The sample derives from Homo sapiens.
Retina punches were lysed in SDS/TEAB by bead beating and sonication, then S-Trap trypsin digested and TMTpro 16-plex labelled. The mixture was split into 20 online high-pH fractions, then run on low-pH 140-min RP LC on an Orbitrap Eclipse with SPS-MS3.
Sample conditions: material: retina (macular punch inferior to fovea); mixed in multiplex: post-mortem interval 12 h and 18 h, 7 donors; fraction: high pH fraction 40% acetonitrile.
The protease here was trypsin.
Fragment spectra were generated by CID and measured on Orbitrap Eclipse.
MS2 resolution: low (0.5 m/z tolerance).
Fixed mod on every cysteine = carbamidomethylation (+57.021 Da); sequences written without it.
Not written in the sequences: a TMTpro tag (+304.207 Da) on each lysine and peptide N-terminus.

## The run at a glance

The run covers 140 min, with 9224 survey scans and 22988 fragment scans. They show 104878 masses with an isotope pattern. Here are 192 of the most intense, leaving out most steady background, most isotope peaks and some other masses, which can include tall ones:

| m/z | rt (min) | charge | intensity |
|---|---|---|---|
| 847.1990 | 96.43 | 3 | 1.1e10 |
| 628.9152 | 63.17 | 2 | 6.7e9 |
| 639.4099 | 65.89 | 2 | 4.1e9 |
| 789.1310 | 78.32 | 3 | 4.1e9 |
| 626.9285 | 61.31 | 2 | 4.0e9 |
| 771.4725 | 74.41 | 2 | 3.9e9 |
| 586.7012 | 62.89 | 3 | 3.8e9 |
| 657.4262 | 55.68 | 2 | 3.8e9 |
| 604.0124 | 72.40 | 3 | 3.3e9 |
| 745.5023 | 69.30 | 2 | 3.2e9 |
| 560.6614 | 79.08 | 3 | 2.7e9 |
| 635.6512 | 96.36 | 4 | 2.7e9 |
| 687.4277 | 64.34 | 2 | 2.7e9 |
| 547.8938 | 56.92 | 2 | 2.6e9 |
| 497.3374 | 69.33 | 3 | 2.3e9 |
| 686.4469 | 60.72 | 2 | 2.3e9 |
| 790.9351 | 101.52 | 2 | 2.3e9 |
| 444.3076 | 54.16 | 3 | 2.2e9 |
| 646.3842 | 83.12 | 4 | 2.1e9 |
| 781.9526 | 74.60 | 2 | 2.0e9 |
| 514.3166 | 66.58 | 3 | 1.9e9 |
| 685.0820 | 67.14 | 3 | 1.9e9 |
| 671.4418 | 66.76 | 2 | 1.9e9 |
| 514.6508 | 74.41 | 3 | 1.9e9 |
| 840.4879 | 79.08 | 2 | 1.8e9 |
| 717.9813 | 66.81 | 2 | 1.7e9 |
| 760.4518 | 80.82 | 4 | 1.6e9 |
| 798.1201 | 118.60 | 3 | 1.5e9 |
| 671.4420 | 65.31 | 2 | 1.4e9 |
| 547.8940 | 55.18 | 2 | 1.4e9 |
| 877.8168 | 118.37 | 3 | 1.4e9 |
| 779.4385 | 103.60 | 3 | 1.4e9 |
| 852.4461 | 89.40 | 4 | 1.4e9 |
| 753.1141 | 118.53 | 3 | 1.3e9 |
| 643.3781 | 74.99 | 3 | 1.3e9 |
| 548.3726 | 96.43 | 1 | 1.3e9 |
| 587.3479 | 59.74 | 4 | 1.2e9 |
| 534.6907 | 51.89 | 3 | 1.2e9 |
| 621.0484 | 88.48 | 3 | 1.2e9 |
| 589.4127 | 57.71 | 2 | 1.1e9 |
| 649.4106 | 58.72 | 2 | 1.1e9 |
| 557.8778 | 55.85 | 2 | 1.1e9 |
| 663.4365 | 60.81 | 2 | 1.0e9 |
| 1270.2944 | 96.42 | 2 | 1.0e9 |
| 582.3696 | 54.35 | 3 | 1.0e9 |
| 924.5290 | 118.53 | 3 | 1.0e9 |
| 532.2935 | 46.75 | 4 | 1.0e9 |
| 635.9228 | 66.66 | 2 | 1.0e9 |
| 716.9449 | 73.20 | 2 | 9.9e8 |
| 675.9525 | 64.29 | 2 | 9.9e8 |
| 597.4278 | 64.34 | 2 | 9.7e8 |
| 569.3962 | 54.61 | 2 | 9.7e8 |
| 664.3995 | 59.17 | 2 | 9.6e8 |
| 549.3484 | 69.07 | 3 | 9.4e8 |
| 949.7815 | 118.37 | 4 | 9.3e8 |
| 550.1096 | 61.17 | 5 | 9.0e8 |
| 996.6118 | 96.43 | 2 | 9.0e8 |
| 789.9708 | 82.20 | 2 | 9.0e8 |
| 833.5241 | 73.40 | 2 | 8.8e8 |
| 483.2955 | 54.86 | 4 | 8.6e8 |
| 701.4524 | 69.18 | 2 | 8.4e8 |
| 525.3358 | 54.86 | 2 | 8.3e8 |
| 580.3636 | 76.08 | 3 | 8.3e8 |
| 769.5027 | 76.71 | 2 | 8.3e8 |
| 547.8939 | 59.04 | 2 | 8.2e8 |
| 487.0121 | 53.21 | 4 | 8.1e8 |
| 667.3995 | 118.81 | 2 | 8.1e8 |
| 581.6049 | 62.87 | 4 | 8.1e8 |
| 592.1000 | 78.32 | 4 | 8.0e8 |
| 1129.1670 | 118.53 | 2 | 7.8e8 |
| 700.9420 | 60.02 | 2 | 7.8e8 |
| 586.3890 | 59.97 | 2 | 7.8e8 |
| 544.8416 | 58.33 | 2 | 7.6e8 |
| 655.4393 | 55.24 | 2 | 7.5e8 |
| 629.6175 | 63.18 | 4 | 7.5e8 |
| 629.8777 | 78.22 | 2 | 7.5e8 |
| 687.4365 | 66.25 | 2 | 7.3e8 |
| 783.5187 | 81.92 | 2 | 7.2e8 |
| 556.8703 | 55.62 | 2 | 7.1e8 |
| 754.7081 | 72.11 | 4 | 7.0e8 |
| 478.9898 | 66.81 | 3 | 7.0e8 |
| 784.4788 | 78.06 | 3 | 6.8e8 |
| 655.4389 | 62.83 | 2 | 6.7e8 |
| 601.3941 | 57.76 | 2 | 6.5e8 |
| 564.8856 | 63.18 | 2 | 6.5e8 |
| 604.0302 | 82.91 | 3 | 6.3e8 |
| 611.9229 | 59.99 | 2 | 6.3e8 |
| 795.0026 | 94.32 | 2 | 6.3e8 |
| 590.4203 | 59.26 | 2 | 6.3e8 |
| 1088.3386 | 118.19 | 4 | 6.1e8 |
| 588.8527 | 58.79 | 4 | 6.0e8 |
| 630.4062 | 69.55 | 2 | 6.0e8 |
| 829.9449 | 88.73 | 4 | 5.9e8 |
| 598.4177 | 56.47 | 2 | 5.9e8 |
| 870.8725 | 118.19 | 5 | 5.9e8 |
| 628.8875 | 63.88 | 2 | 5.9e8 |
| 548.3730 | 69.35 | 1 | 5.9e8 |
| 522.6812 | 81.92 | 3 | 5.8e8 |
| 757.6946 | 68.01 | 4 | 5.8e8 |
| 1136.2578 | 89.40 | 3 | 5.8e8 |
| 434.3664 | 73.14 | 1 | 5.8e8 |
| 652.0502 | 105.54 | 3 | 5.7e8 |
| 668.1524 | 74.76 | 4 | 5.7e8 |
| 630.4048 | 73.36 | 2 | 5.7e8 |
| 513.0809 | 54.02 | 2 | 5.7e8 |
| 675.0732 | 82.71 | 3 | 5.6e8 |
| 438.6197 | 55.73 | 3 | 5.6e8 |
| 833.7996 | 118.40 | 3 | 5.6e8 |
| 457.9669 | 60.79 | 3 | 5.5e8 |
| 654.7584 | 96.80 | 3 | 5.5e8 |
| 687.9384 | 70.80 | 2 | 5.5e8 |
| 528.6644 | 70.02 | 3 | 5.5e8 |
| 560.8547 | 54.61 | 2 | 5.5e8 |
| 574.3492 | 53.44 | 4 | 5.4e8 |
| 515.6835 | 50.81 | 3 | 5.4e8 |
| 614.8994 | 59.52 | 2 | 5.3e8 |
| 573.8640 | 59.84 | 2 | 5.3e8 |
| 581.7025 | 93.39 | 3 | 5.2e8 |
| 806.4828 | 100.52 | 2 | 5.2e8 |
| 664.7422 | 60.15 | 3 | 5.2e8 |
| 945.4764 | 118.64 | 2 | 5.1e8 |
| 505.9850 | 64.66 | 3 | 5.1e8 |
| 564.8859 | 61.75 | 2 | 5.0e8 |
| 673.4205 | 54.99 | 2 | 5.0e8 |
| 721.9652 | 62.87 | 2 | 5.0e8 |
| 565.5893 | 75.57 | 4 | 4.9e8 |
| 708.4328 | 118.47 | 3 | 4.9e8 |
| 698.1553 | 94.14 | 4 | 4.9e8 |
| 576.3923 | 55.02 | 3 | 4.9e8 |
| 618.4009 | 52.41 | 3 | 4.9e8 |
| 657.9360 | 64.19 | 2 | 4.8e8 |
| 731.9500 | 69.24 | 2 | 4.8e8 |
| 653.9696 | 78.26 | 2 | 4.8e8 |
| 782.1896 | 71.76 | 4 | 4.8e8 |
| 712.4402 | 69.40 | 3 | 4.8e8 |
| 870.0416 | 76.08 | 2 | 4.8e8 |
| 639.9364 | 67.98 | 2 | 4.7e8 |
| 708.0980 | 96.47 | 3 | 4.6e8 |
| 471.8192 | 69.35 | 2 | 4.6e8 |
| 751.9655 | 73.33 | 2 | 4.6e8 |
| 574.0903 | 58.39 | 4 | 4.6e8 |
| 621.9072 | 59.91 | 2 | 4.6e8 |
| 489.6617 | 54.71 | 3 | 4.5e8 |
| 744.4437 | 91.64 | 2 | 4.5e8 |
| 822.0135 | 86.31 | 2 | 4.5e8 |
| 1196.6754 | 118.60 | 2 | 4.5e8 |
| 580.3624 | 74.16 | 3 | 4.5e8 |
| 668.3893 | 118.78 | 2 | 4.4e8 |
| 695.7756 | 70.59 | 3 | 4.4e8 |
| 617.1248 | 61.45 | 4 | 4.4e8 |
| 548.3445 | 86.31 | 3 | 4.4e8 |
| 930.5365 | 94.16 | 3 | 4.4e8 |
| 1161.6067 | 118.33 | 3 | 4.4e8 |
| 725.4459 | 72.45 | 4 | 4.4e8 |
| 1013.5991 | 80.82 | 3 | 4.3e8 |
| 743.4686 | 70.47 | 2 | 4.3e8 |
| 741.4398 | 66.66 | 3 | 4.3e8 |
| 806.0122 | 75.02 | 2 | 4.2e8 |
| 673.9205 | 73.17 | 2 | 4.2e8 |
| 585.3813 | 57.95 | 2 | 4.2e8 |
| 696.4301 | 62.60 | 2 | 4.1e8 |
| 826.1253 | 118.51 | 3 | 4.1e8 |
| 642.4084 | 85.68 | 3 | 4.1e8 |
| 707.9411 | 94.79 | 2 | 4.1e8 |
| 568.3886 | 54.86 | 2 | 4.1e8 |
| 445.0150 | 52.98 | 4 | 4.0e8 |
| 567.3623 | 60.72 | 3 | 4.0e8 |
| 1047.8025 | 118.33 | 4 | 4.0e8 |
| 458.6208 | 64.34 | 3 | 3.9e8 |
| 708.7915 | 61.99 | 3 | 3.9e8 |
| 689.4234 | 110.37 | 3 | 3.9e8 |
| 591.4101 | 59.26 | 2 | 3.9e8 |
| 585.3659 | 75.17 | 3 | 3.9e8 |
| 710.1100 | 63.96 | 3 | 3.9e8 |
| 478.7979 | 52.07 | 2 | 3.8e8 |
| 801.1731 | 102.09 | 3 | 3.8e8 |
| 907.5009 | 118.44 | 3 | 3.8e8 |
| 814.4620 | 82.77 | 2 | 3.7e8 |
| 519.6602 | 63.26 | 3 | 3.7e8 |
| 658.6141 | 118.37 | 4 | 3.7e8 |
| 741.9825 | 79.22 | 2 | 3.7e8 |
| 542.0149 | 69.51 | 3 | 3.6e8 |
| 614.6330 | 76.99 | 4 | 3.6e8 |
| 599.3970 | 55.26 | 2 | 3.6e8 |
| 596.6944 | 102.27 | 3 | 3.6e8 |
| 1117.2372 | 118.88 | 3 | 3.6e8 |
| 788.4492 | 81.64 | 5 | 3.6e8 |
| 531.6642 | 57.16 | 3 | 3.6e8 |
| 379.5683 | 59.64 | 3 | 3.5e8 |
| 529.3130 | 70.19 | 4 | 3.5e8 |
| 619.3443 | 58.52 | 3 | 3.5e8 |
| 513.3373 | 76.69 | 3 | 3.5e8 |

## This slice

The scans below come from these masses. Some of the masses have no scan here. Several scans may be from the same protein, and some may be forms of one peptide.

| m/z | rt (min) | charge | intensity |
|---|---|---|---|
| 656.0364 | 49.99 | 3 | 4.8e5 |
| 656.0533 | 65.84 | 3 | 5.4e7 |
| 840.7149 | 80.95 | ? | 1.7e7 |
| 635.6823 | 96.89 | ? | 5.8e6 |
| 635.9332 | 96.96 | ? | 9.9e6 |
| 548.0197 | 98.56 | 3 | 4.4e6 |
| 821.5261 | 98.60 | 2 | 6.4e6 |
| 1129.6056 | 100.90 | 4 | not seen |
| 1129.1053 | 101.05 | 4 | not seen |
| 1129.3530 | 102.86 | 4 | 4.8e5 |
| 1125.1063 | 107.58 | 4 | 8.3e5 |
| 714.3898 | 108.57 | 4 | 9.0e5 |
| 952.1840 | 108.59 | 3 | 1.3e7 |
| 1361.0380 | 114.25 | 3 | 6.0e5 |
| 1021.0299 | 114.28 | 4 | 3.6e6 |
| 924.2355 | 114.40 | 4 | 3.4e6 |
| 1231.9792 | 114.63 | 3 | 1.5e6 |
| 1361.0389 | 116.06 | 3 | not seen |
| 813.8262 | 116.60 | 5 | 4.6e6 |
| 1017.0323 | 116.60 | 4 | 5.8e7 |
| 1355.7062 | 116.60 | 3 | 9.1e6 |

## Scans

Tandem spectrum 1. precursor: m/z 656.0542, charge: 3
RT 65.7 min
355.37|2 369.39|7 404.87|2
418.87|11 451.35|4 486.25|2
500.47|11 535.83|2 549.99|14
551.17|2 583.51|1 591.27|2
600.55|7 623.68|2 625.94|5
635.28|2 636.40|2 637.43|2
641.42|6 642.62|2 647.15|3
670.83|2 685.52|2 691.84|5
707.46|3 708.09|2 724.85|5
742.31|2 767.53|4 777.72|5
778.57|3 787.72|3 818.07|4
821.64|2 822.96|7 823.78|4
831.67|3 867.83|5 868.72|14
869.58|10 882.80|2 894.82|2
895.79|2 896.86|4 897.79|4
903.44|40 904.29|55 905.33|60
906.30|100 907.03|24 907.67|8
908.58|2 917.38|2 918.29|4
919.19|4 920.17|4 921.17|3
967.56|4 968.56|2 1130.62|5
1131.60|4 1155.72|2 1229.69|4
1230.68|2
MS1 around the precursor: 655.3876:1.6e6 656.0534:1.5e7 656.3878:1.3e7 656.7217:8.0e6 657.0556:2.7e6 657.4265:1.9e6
Fragment assignments: b1^2 (369.39); b2^2 (418.87); b3^2 (500.47); b4^2 (549.99); b5^2 (600.55); b7^2 (707.46); y6 (767.53); b8^2 (787.72); b9^2 (822.96); y7 (868.72); y8 (967.56); y8 M+1 (968.56); y9 (1130.62); y9 M+1 (1131.60); y10 (1229.69); y10 M+1 (1230.68)
Putative peptide: KVYVTLTCAFR [firm, 99%]
From: S-arrestin (SAG, P10523)

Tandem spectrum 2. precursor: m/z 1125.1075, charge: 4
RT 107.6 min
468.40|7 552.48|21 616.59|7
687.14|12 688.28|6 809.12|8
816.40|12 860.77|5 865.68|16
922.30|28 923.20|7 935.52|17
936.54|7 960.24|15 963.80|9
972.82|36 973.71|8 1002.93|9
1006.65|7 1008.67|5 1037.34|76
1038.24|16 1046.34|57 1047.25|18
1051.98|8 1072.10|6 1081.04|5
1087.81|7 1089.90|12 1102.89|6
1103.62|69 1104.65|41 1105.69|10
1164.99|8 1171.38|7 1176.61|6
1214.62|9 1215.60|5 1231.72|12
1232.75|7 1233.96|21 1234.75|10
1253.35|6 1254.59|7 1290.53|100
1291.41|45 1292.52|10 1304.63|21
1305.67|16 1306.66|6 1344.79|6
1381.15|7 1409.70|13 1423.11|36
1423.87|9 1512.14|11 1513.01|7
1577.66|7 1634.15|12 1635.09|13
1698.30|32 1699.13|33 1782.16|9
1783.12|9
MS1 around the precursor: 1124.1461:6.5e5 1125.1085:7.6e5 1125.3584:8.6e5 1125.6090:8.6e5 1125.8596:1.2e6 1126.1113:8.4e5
Fragment assignments: y6^2 (468.40); y8^2 (552.48); y9^2 (616.59); b7^2 (687.14); b9^2 (809.12); b10^2 (865.68); b11^2 (922.30); y6 (935.52); y6 M+1 (936.54); y15^2 (960.24); b12^2 (972.82); y7 (1006.65); b13^2 (1046.34); y8 (1103.62); y8 M+1 (1104.65); y9-17 (1214.62); y9-17 M+1 (1215.60); y9 (1231.72); y9 M+1 (1232.75); b16^2 (1233.96); b17^2 (1290.53); y10 (1344.79); b19-18^2 (1409.70); b21^2 (1512.14); b22^2 (1577.66); b23^2 (1634.15); b24^2 (1698.30); b26^2 (1782.16)
Putative peptide: KLGSNTYPFLLTFPDYLPCSVMLQPAPQDSGK [good, 90%]
From: S-arrestin (SAG, P10523)

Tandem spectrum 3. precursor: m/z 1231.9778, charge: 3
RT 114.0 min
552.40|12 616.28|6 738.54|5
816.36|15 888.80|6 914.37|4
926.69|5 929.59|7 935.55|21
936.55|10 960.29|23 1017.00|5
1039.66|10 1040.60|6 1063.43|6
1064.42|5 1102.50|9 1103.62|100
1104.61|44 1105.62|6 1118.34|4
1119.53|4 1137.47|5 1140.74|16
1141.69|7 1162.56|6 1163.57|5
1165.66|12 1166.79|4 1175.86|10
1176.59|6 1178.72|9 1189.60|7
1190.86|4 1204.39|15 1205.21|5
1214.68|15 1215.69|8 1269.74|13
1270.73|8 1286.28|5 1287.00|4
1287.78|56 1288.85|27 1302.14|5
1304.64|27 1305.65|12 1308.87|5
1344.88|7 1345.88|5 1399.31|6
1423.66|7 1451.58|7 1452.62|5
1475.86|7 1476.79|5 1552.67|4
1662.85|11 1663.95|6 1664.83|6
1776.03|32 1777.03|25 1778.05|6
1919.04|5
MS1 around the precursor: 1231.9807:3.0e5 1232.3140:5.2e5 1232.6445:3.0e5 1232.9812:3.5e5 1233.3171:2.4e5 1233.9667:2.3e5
Relative to scan 2, this peptide measures about 803.49 Da lighter. Recurring here: that scan's y6, y8, y8^2, y9^2 and y15^2. Moved by the same mass, divided by the ion's charge: scan 2's b22^2 to 1175.86 (b17^2 here).
Fragment assignments: y8^2 (552.40); y9^2 (616.28); y11^2 (738.54); b5 (926.69); y6 (935.55); y6 M+1 (936.55); y15^2 (960.29); b6 (1039.66); b6 M+1 (1040.60); y8 (1103.62); y8 M+1 (1104.61); b7 (1140.74); b7 M+1 (1141.69); b17^2 (1175.86); y19^2 (1204.39); y9-17 (1214.68); y9-17 M+1 (1215.69); b8-18 (1269.74); b8-18 M+1 (1270.73); b8 (1287.78); b8 M+1 (1288.85); y11 (1475.86); y11 M+1 (1476.79); b11 (1662.85); b11 M+1 (1663.95); b12 (1776.03); b12 M+1 (1777.03); y15 (1919.04)
Putative peptide: TYPFLLTFPDYLPCSVMLQPAPQDSGK [good, 90%]
From: S-arrestin (SAG, P10523)

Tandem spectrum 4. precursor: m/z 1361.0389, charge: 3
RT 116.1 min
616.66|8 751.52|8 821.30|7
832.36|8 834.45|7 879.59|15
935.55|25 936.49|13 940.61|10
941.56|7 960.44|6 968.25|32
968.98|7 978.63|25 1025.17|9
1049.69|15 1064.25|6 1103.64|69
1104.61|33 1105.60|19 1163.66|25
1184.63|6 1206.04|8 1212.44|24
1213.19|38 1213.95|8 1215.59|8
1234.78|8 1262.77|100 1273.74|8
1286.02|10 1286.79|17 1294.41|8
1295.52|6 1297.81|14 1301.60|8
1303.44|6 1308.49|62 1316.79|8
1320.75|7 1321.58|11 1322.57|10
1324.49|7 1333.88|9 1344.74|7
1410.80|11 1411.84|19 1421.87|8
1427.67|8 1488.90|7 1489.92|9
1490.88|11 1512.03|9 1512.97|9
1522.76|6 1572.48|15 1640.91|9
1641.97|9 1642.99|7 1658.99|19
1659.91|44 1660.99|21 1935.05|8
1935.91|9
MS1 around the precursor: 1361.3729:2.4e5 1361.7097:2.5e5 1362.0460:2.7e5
Against scan 3, the neutral mass is about 387.18 Da heavier. Shared peaks include scan 3's y6, y8 and y9^2.
Fragment assignments: y9^2 (616.66); y6 (935.55); y6 M+1 (936.49); b6 (940.61); b6 M+1 (941.56); y15^2 (968.25); y8 (1103.64); y8 M+1 (1104.61); y18^2 (1163.66); b8 (1184.63); y19^2 (1212.44); y20^2 (1286.02); b20-18^2 (1286.79); b9 (1297.81); y10 (1344.74); b10 (1410.80); b23^2 (1489.92); y24^2 (1522.76); b12-18 (1640.91); b12 (1658.99); y13-18 (1659.91); y13-18 M+1 (1660.99); y15 (1935.05); y15 M+1 (1935.91)
Putative peptide: LGSNTYPFLLTFPDYLPCSVM(+15.99)LQPAPQDSGK [good, 90%]
From: S-arrestin (SAG, P10523)

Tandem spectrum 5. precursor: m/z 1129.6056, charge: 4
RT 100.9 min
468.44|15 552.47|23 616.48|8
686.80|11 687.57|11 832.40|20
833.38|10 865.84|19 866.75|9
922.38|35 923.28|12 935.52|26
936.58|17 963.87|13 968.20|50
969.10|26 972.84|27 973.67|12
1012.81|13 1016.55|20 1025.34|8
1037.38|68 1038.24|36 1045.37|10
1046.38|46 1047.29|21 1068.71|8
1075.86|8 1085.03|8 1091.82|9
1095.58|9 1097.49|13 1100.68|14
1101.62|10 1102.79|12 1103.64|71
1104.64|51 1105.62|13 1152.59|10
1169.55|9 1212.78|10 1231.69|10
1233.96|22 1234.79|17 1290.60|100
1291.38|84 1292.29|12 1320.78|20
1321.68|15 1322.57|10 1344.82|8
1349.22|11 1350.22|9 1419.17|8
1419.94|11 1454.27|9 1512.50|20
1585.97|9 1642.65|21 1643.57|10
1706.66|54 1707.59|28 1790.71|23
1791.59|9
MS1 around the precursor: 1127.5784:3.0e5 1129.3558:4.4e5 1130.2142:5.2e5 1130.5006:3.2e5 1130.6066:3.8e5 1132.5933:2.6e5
Fragment assignments: y6^2 (468.44); y8^2 (552.47); y9^2 (616.48); b7^2 (687.57); b11^2 (922.38); y6 (935.52); y6 M+1 (936.58); y15^2 (968.20); b13^2 (1046.38); y8 (1103.64); y8 M+1 (1104.64); b15^2 (1152.59); y9 (1231.69); b17^2 (1290.60); y10 (1344.82); b19^2 (1419.17); b21^2 (1512.50); b22^2 (1585.97); b23^2 (1642.65); b24^2 (1706.66); b26^2 (1790.71)
Putative peptide: KLGSN(+0.98)TYPFLLTFPDYLPCSVM(+15.99)LQPAPQDSGK at M+1 [good, 90%]
From: S-arrestin (SAG, P10523)

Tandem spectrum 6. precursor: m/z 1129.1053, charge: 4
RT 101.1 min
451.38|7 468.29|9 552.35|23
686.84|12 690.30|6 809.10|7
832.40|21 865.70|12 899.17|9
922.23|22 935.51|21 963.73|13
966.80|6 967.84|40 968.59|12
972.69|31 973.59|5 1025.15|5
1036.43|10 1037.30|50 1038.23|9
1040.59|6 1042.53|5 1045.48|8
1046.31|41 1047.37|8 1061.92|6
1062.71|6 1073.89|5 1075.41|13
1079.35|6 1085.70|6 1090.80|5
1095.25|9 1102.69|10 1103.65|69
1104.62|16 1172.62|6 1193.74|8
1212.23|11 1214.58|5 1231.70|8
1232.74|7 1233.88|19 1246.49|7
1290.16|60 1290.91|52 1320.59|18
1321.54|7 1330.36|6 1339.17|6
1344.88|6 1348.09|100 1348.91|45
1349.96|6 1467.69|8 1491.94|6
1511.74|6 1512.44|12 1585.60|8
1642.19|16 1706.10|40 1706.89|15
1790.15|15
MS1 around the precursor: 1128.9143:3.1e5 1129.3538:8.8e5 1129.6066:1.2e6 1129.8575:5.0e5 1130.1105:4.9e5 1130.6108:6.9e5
Compared with scan 2, this peptide measures about 15.99 Da heavier. Recurring here: that scan's b16^2, b17^2, b21^2, y6, y6^2, y8, y8^2 and y9. Moved by the same mass, divided by the ion's charge: that scan's b22^2 to 1585.60, b23^2 to 1642.19, b24^2 to 1706.10, b26^2 to 1790.15, y15^2 to 967.84.
Fragment assignments: y1 (451.38); y6^2 (468.29); y8^2 (552.35); b7^2 (686.84); b9^2 (809.10); b10^2 (865.70); b11^2 (922.23); y6 (935.51); b12-18^2 (963.73); y15^2 (967.84); b12^2 (972.69); b13^2 (1046.31); b5-18 (1090.80); y8 (1103.65); y8 M+1 (1104.62); y19^2 (1212.23); y9-17 (1214.58); y9 (1231.70); y9 M+1 (1232.74); b16^2 (1233.88); b17^2 (1290.16); y11 (1491.94); b21^2 (1511.74); b22^2 (1585.60); b23^2 (1642.19); b24^2 (1706.10); b26^2 (1790.15)
Putative peptide: KLGSNTYPFLLTFPDYLPCSVM(+15.99)LQPAPQDSGK [good, 90%]
From: S-arrestin (SAG, P10523)

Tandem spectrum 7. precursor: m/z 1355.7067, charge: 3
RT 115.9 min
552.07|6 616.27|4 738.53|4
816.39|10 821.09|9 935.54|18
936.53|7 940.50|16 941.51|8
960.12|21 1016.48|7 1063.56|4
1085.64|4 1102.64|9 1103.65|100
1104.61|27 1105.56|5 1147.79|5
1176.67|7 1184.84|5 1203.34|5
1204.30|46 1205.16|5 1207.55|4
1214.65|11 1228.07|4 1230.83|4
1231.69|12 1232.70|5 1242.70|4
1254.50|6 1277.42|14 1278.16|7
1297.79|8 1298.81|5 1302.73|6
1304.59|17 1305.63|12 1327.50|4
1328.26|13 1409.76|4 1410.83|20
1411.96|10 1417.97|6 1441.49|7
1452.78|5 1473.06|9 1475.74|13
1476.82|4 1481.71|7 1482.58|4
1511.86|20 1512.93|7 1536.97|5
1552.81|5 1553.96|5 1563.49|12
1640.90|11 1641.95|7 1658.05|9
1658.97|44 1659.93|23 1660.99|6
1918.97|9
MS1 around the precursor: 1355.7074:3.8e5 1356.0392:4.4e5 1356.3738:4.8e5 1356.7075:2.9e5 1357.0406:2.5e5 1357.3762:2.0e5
Against scan 4, this peptide measures about 16.00 Da lighter. Recurring here: scan 4's b6, b9, b10, b12, y6, y8 and y9^2. Shifted by that mass, divided by the ion's charge: that scan's b23^2 to 1481.71, y15 to 1918.97, y15^2 to 960.12, y19^2 to 1204.30.
Fragment assignments: y9^2 (616.27); y11^2 (738.53); y6 (935.54); y6 M+1 (936.53); b6 (940.50); b6 M+1 (941.51); y15^2 (960.12); y16^2 (1016.48); y8-18 (1085.64); y8 (1103.65); y8 M+1 (1104.61); y19^2 (1204.30); y9-17 (1214.65); y9 (1231.69); y9 M+1 (1232.70); y20^2 (1277.42); b9 (1297.79); b9 M+1 (1298.81); y21^2 (1328.26); b10 (1410.83); b10 M+1 (1411.96); b22^2 (1417.97); y23^2 (1441.49); b23-18^2 (1473.06); y11 (1475.74); y11 M+1 (1476.82); b23^2 (1481.71); b11 (1511.86); b11 M+1 (1512.93); y25^2 (1563.49); b12-18 (1640.90); b12 (1658.97); b12 M+1 (1659.93); y15 (1918.97)
Putative peptide: LGSNTYPFLLTFPDYLPCSVMLQPAPQDSGK [good, 90%]
From: S-arrestin (SAG, P10523)

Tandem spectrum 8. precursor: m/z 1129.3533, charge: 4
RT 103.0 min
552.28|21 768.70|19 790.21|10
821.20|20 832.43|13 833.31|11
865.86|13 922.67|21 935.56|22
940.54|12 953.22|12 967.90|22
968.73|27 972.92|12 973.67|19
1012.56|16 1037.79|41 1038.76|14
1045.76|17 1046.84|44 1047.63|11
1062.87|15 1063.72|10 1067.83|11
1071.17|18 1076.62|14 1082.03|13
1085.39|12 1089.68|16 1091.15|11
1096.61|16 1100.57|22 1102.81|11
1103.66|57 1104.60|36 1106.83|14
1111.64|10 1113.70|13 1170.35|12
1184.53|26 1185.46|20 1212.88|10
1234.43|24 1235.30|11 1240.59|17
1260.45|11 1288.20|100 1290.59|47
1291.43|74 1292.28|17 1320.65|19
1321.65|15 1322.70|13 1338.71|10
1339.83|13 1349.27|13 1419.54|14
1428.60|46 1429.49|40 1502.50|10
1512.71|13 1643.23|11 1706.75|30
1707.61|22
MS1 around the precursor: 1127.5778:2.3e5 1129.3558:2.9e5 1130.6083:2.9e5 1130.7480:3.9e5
Against scan 6, this peptide measures about 0.99 Da heavier. The peaks in common include scan 6's b11^2, b17^2, y6, y8 and y8^2.
Fragment assignments: y8^2 (552.28); b11^2 (922.67); y6 (935.56); b13^2 (1046.84); y8 (1103.66); y8 M+1 (1104.60); b16^2 (1234.43); b17^2 (1290.59); b19^2 (1419.54); b21^2 (1512.71); b24^2 (1706.75)
Putative peptide: KLGSN(+0.98)TYPFLLTFPDYLPCSVM(+15.99)LQPAPQDSGK [fair, 70%]
From: S-arrestin (SAG, P10523), if the peptide is right

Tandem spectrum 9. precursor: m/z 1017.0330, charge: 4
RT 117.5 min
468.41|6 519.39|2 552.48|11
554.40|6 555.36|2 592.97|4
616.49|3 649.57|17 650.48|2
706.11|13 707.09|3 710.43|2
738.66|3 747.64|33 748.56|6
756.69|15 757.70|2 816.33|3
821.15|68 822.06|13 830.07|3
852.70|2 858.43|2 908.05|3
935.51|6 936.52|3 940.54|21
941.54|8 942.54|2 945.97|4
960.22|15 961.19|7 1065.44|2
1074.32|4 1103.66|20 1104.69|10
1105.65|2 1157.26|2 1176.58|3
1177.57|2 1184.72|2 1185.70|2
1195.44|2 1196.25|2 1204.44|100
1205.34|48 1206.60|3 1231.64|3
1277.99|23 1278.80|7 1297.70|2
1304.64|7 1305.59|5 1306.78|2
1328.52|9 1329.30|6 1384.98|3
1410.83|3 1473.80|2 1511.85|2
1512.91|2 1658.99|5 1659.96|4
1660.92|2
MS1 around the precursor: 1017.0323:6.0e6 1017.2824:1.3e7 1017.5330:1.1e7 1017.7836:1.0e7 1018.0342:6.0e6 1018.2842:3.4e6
Same neutral mass as scan 7, in a different charge state, but 2 min later. The peaks in common include that scan's y6, y8, y9, y9^2, y11^2, y15^2, y19^2 and y21^2.
Fragment assignments: y6^2 (468.41); y8^2 (552.48); y9^2 (616.49); b9^2 (649.57); b10^2 (706.11); y4 (710.43); y11^2 (738.66); b11^2 (756.69); y6 (935.51); y6 M+1 (936.52); b6 (940.54); b6 M+1 (941.54); y15^2 (960.22); b16^2 (1074.32); y8 (1103.66); y8 M+1 (1104.69); b8 (1184.72); b8 M+1 (1185.70); y19^2 (1204.44); y9 (1231.64); y20^2 (1277.99); b9 (1297.70); y21^2 (1328.52); y22^2 (1384.98); b10 (1410.83); b11 (1511.85); b11 M+1 (1512.91); b12 (1658.99); b12 M+1 (1659.96)
Putative peptide: LGSNTYPFLLTFPDYLPCSVMLQPAPQDSGK [good, 90%]
From: S-arrestin (SAG, P10523)

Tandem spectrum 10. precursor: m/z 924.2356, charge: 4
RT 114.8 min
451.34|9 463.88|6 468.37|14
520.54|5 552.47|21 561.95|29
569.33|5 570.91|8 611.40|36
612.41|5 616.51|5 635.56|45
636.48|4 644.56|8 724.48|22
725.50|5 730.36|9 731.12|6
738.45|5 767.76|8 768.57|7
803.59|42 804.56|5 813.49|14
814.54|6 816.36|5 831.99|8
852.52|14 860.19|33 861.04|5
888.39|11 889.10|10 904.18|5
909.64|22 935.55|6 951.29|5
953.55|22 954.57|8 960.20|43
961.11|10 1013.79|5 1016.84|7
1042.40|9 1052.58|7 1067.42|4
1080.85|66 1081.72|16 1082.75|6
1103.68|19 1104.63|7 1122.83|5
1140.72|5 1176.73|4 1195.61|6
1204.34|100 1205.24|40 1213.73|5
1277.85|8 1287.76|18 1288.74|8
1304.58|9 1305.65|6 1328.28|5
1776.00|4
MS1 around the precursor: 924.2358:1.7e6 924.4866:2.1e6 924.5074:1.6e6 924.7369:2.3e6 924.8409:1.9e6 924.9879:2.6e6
Same neutral mass as scan 3, at another charge. Recurring here: that scan's b12, y6, y8, y8^2, y9^2, y11^2, y15^2 and y19^2.
Fragment assignments: y1 (451.34); y6^2 (468.37); y8^2 (552.47); b2 (569.33); y9^2 (616.51); b8^2 (644.56); y11^2 (738.45); b4 (813.49); b4 M+1 (814.54); y6 (935.55); y15^2 (960.20); y8 (1103.68); y8 M+1 (1104.63); b7-18 (1122.83); b7 (1140.72); y19^2 (1204.34); y9-18 (1213.73); y20^2 (1277.85); b8 (1287.76); b8 M+1 (1288.74); y21^2 (1328.28); b12 (1776.00)
Putative peptide: TYPFLLTFPDYLPCSVMLQPAPQDSGK [good, 90%]
From: S-arrestin (SAG, P10523)

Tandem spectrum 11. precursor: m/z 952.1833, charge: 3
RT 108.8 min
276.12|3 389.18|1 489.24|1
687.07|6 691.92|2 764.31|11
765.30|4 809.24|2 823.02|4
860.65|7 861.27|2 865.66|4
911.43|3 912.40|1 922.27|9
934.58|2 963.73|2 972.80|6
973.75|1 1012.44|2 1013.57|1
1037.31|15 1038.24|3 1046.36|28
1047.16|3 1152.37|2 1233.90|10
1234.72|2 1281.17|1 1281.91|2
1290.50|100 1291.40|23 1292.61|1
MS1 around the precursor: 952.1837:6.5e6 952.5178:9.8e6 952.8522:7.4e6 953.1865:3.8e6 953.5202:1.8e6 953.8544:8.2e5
Against scan 2, the neutral mass is about 1642.87 Da lighter. Shared peaks include scan 2's b7^2, b10^2, b11^2, b12^2, b13^2, b16^2 and b17^2.
Fragment assignments: y2 (276.12); b7^2 (687.07); y6 (764.31); y6 M+1 (765.30); b10^2 (865.66); y7 (911.43); y7 M+1 (912.40); b11^2 (922.27); b12^2 (972.80); y8 (1012.44); y8 M+1 (1013.57); b13-18^2 (1037.31); b13^2 (1046.36); b16^2 (1233.90); b17^2 (1290.50)
Putative peptide: KLGSNTYPFLLTFPDYLPC [firm, 99%]
From: S-arrestin (SAG, P10523)

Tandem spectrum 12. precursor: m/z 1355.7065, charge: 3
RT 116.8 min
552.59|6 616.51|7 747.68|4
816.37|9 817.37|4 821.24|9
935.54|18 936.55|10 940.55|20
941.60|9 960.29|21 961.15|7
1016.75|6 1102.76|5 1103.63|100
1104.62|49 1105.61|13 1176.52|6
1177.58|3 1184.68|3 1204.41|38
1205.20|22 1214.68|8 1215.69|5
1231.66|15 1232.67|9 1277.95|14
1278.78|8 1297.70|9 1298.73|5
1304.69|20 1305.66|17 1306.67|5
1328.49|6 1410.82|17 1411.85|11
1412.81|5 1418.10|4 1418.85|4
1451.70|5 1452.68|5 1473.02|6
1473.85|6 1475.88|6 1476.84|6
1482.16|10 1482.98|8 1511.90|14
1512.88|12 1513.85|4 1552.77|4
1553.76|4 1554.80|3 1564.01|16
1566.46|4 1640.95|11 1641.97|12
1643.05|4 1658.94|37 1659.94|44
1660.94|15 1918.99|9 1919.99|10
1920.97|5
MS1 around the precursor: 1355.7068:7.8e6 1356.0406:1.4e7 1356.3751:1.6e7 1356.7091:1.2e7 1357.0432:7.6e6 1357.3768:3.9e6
The same precursor as scan 7. The peaks in common include that scan's y8, y9, y9^2, y11, y15, y15^2, y16^2 and y19^2.
Fragment assignments: y9^2 (616.51); y6 (935.54); y6 M+1 (936.55); b6 (940.55); b6 M+1 (941.60); y15^2 (960.29); y16^2 (1016.75); y8 (1103.63); y8 M+1 (1104.62); b8 (1184.68); y19^2 (1204.41); y9-17 (1214.68); y9-17 M+1 (1215.69); y9 (1231.66); y9 M+1 (1232.67); y20^2 (1277.95); b9 (1297.70); b9 M+1 (1298.73); b10 (1410.82); b10 M+1 (1411.85); b23-18^2 (1473.02); y11 (1475.88); y11 M+1 (1476.84); b23^2 (1482.16); b11 (1511.90); b11 M+1 (1512.88); b12-18 (1640.95); b12-17 (1641.97); b12-17 M+1 (1643.05); b12 (1658.94); b12 M+1 (1659.94); y15 (1918.99); y15 M+1 (1919.99)
Putative peptide: LGSNTYPFLLTFPDYLPCSVMLQPAPQDSGK [good, 90%]
From: S-arrestin (SAG, P10523)

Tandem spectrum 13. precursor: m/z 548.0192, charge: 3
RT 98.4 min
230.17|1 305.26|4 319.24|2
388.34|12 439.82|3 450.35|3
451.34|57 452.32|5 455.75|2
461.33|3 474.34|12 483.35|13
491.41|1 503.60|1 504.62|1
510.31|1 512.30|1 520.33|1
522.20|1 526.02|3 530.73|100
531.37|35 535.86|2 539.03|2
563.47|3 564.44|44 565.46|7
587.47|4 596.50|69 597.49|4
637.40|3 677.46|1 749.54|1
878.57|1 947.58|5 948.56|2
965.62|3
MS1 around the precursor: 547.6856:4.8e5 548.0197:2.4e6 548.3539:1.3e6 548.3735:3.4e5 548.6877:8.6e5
Fragment assignments: b5^2 (439.82); y1 (451.34); y1 M+1 (452.32); b6-18^2 (474.34); b6^2 (483.35); b7-18^2 (530.73); y2 (564.44); y2 M+1 (565.46); b8-18^2 (587.47); b8^2 (596.50); b4 (749.54); b5 (878.57); b6-18 (947.58); b6-18 M+1 (948.56); b6 (965.62)
Putative peptide: AFLLESLLK [firm, 99%]
From: Chromosome alignment-maintaining phosphoprotein 1 (CHAMP1, Q96JM3)

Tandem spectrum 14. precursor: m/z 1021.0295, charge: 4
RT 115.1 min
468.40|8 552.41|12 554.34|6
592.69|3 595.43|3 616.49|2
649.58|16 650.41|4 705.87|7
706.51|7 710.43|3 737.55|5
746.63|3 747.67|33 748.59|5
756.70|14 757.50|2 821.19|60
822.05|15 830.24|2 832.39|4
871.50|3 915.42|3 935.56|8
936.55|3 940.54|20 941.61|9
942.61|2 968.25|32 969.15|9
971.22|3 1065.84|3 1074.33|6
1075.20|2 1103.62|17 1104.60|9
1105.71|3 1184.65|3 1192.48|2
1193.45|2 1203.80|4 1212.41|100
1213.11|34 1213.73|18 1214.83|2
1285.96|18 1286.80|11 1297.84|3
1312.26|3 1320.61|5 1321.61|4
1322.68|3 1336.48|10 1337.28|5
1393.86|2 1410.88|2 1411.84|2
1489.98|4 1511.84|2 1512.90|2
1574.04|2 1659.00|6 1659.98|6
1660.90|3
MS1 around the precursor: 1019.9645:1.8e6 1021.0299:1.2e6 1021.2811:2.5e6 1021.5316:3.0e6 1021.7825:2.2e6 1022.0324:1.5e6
Same neutral mass as scan 4, in a different charge state. Shared peaks include scan 4's b12, b23^2, y6, y8, y9^2, y15^2, y19^2 and y20^2.
Fragment assignments: y6^2 (468.40); y8^2 (552.41); y3 (595.43); y9^2 (616.49); b9^2 (649.58); y4 (710.43); y11^2 (746.63); b11^2 (756.70); y6 (935.56); y6 M+1 (936.55); b6 (940.54); b6 M+1 (941.61); y15^2 (968.25); b16^2 (1074.33); y8 (1103.62); y8 M+1 (1104.60); b8 (1184.65); y19^2 (1212.41); y9-18 (1213.73); y9-18 M+1 (1214.83); y20^2 (1285.96); b9 (1297.84); y21^2 (1336.48); b10-17 (1393.86); b10 (1410.88); b10 M+1 (1411.84); b23^2 (1489.98); b11 (1511.84); b11 M+1 (1512.90); b12 (1659.00)
Putative peptide: LGSNTYPFLLTFPDYLPCSVM(+15.99)LQPAPQDSGK [good, 90%]
From: S-arrestin (SAG, P10523)

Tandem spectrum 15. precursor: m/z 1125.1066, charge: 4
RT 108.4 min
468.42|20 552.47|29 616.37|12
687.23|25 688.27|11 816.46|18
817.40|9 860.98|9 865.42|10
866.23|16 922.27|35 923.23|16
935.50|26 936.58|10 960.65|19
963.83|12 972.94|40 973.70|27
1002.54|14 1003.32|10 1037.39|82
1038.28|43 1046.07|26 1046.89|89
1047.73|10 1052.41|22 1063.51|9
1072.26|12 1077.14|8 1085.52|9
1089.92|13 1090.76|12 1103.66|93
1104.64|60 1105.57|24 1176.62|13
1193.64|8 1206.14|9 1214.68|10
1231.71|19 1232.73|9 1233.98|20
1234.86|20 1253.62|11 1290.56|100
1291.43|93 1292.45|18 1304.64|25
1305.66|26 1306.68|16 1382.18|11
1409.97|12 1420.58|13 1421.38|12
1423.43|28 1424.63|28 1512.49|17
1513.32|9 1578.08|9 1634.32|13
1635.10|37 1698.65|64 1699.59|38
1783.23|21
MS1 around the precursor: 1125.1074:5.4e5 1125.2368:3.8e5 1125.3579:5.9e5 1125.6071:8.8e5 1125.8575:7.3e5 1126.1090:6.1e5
The same precursor as scan 2. The peaks in common include that scan's b17^2, b23^2, y6, y6^2, y8, y8^2, y9 and y9^2.
Fragment assignments: y6^2 (468.42); y8^2 (552.47); y9^2 (616.37); b7^2 (687.23); b10^2 (865.42); b11^2 (922.27); y6 (935.50); y6 M+1 (936.58); b12^2 (972.94); b13^2 (1046.07); y8 (1103.66); y8 M+1 (1104.64); y9-17 (1214.68); y9 (1231.71); y9 M+1 (1232.73); b16^2 (1233.98); b17^2 (1290.56); b19-18^2 (1409.97); b23^2 (1634.32)
Putative peptide: KLGSNTYPFLLTFPDYLPCSVMLQPAPQDSGK [good, 90%]
From: S-arrestin (SAG, P10523)

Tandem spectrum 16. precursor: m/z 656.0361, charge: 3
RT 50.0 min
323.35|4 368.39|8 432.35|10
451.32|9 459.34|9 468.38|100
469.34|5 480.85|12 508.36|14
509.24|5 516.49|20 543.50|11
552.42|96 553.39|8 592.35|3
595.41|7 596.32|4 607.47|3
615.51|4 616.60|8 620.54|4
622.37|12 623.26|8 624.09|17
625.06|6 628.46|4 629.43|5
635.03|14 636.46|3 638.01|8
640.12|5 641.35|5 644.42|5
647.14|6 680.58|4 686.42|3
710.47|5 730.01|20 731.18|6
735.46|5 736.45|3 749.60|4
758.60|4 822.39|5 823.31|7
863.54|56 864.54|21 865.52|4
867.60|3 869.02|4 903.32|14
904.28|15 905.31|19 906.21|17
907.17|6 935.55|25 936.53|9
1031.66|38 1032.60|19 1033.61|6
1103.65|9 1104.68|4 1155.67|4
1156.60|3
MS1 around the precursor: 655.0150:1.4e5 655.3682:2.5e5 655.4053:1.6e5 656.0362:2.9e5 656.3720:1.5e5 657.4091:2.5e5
Against scan 3, this peptide measures about 1727.83 Da lighter. Recurring here: that scan's y6, y8, y8^2 and y9^2.
Fragment assignments: b4^2 (368.39); b5^2 (432.35); y1 (451.32); y6-18^2 (459.34); y6^2 (468.38); b6^2 (480.85); y2 (508.36); y2 M+1 (509.24); b7^2 (516.49); y8-18^2 (543.50); y8^2 (552.42); y3 (595.41); y9^2 (616.60); b3 (622.37); b10^2 (686.42); y4 (710.47); b4 (735.46); b4 M+1 (736.45); b12^2 (758.60); b5 (863.54); b5 M+1 (864.54); y6 (935.55); y6 M+1 (936.53); b7 (1031.66); b7 M+1 (1032.60); y8 (1103.65); y8 M+1 (1104.68)
Putative peptide: SVMLQPAPQDSGK [firm, 99%]
From: S-arrestin (SAG, P10523)

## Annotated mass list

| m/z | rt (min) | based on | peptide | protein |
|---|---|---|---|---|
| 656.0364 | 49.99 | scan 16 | SVMLQPAPQDSGK | SAG |
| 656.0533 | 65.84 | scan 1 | KVYVTLTCAFR | SAG |
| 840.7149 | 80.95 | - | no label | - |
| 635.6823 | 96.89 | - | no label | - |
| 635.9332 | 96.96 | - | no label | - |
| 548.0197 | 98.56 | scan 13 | AFLLESLLK | CHAMP1 |
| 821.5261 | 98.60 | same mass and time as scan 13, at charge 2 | AFLLESLLK | CHAMP1 |
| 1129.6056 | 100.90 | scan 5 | KLGSN(+0.98)TYPFLLTFPDYLPCSVM(+15.99)LQPAPQDSGK at M+1 | SAG |
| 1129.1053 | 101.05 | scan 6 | KLGSNTYPFLLTFPDYLPCSVM(+15.99)LQPAPQDSGK | SAG |
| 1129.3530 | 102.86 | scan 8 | KLGSN(+0.98)TYPFLLTFPDYLPCSVM(+15.99)LQPAPQDSGK (uncertain) | SAG, if the peptide is right |
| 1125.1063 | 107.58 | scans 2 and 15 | KLGSNTYPFLLTFPDYLPCSVMLQPAPQDSGK | SAG |
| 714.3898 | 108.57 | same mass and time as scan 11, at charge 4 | KLGSNTYPFLLTFPDYLPC | SAG |
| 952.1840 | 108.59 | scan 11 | KLGSNTYPFLLTFPDYLPC | SAG |
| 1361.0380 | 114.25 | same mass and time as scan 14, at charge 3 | LGSNTYPFLLTFPDYLPCSVM(+15.99)LQPAPQDSGK | SAG |
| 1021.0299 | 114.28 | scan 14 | LGSNTYPFLLTFPDYLPCSVM(+15.99)LQPAPQDSGK | SAG |
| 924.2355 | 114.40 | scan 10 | TYPFLLTFPDYLPCSVMLQPAPQDSGK | SAG |
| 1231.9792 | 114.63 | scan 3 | TYPFLLTFPDYLPCSVMLQPAPQDSGK | SAG |
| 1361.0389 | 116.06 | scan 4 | LGSNTYPFLLTFPDYLPCSVM(+15.99)LQPAPQDSGK | SAG |
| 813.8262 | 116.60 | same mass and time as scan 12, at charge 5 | LGSNTYPFLLTFPDYLPCSVMLQPAPQDSGK | SAG |
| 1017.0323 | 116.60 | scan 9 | LGSNTYPFLLTFPDYLPCSVMLQPAPQDSGK | SAG |
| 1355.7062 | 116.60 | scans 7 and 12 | LGSNTYPFLLTFPDYLPCSVMLQPAPQDSGK | SAG |

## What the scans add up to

- Scans 1, 2, 3, 4, 5, 6, 7, 9, 10, 11, 12, 14, 15 and 16: 6 peptides of S-arrestin (SAG, P10523). These scans cover residues 60-70 and 114-145 of its 405 residues. Scan 8 may belong here too.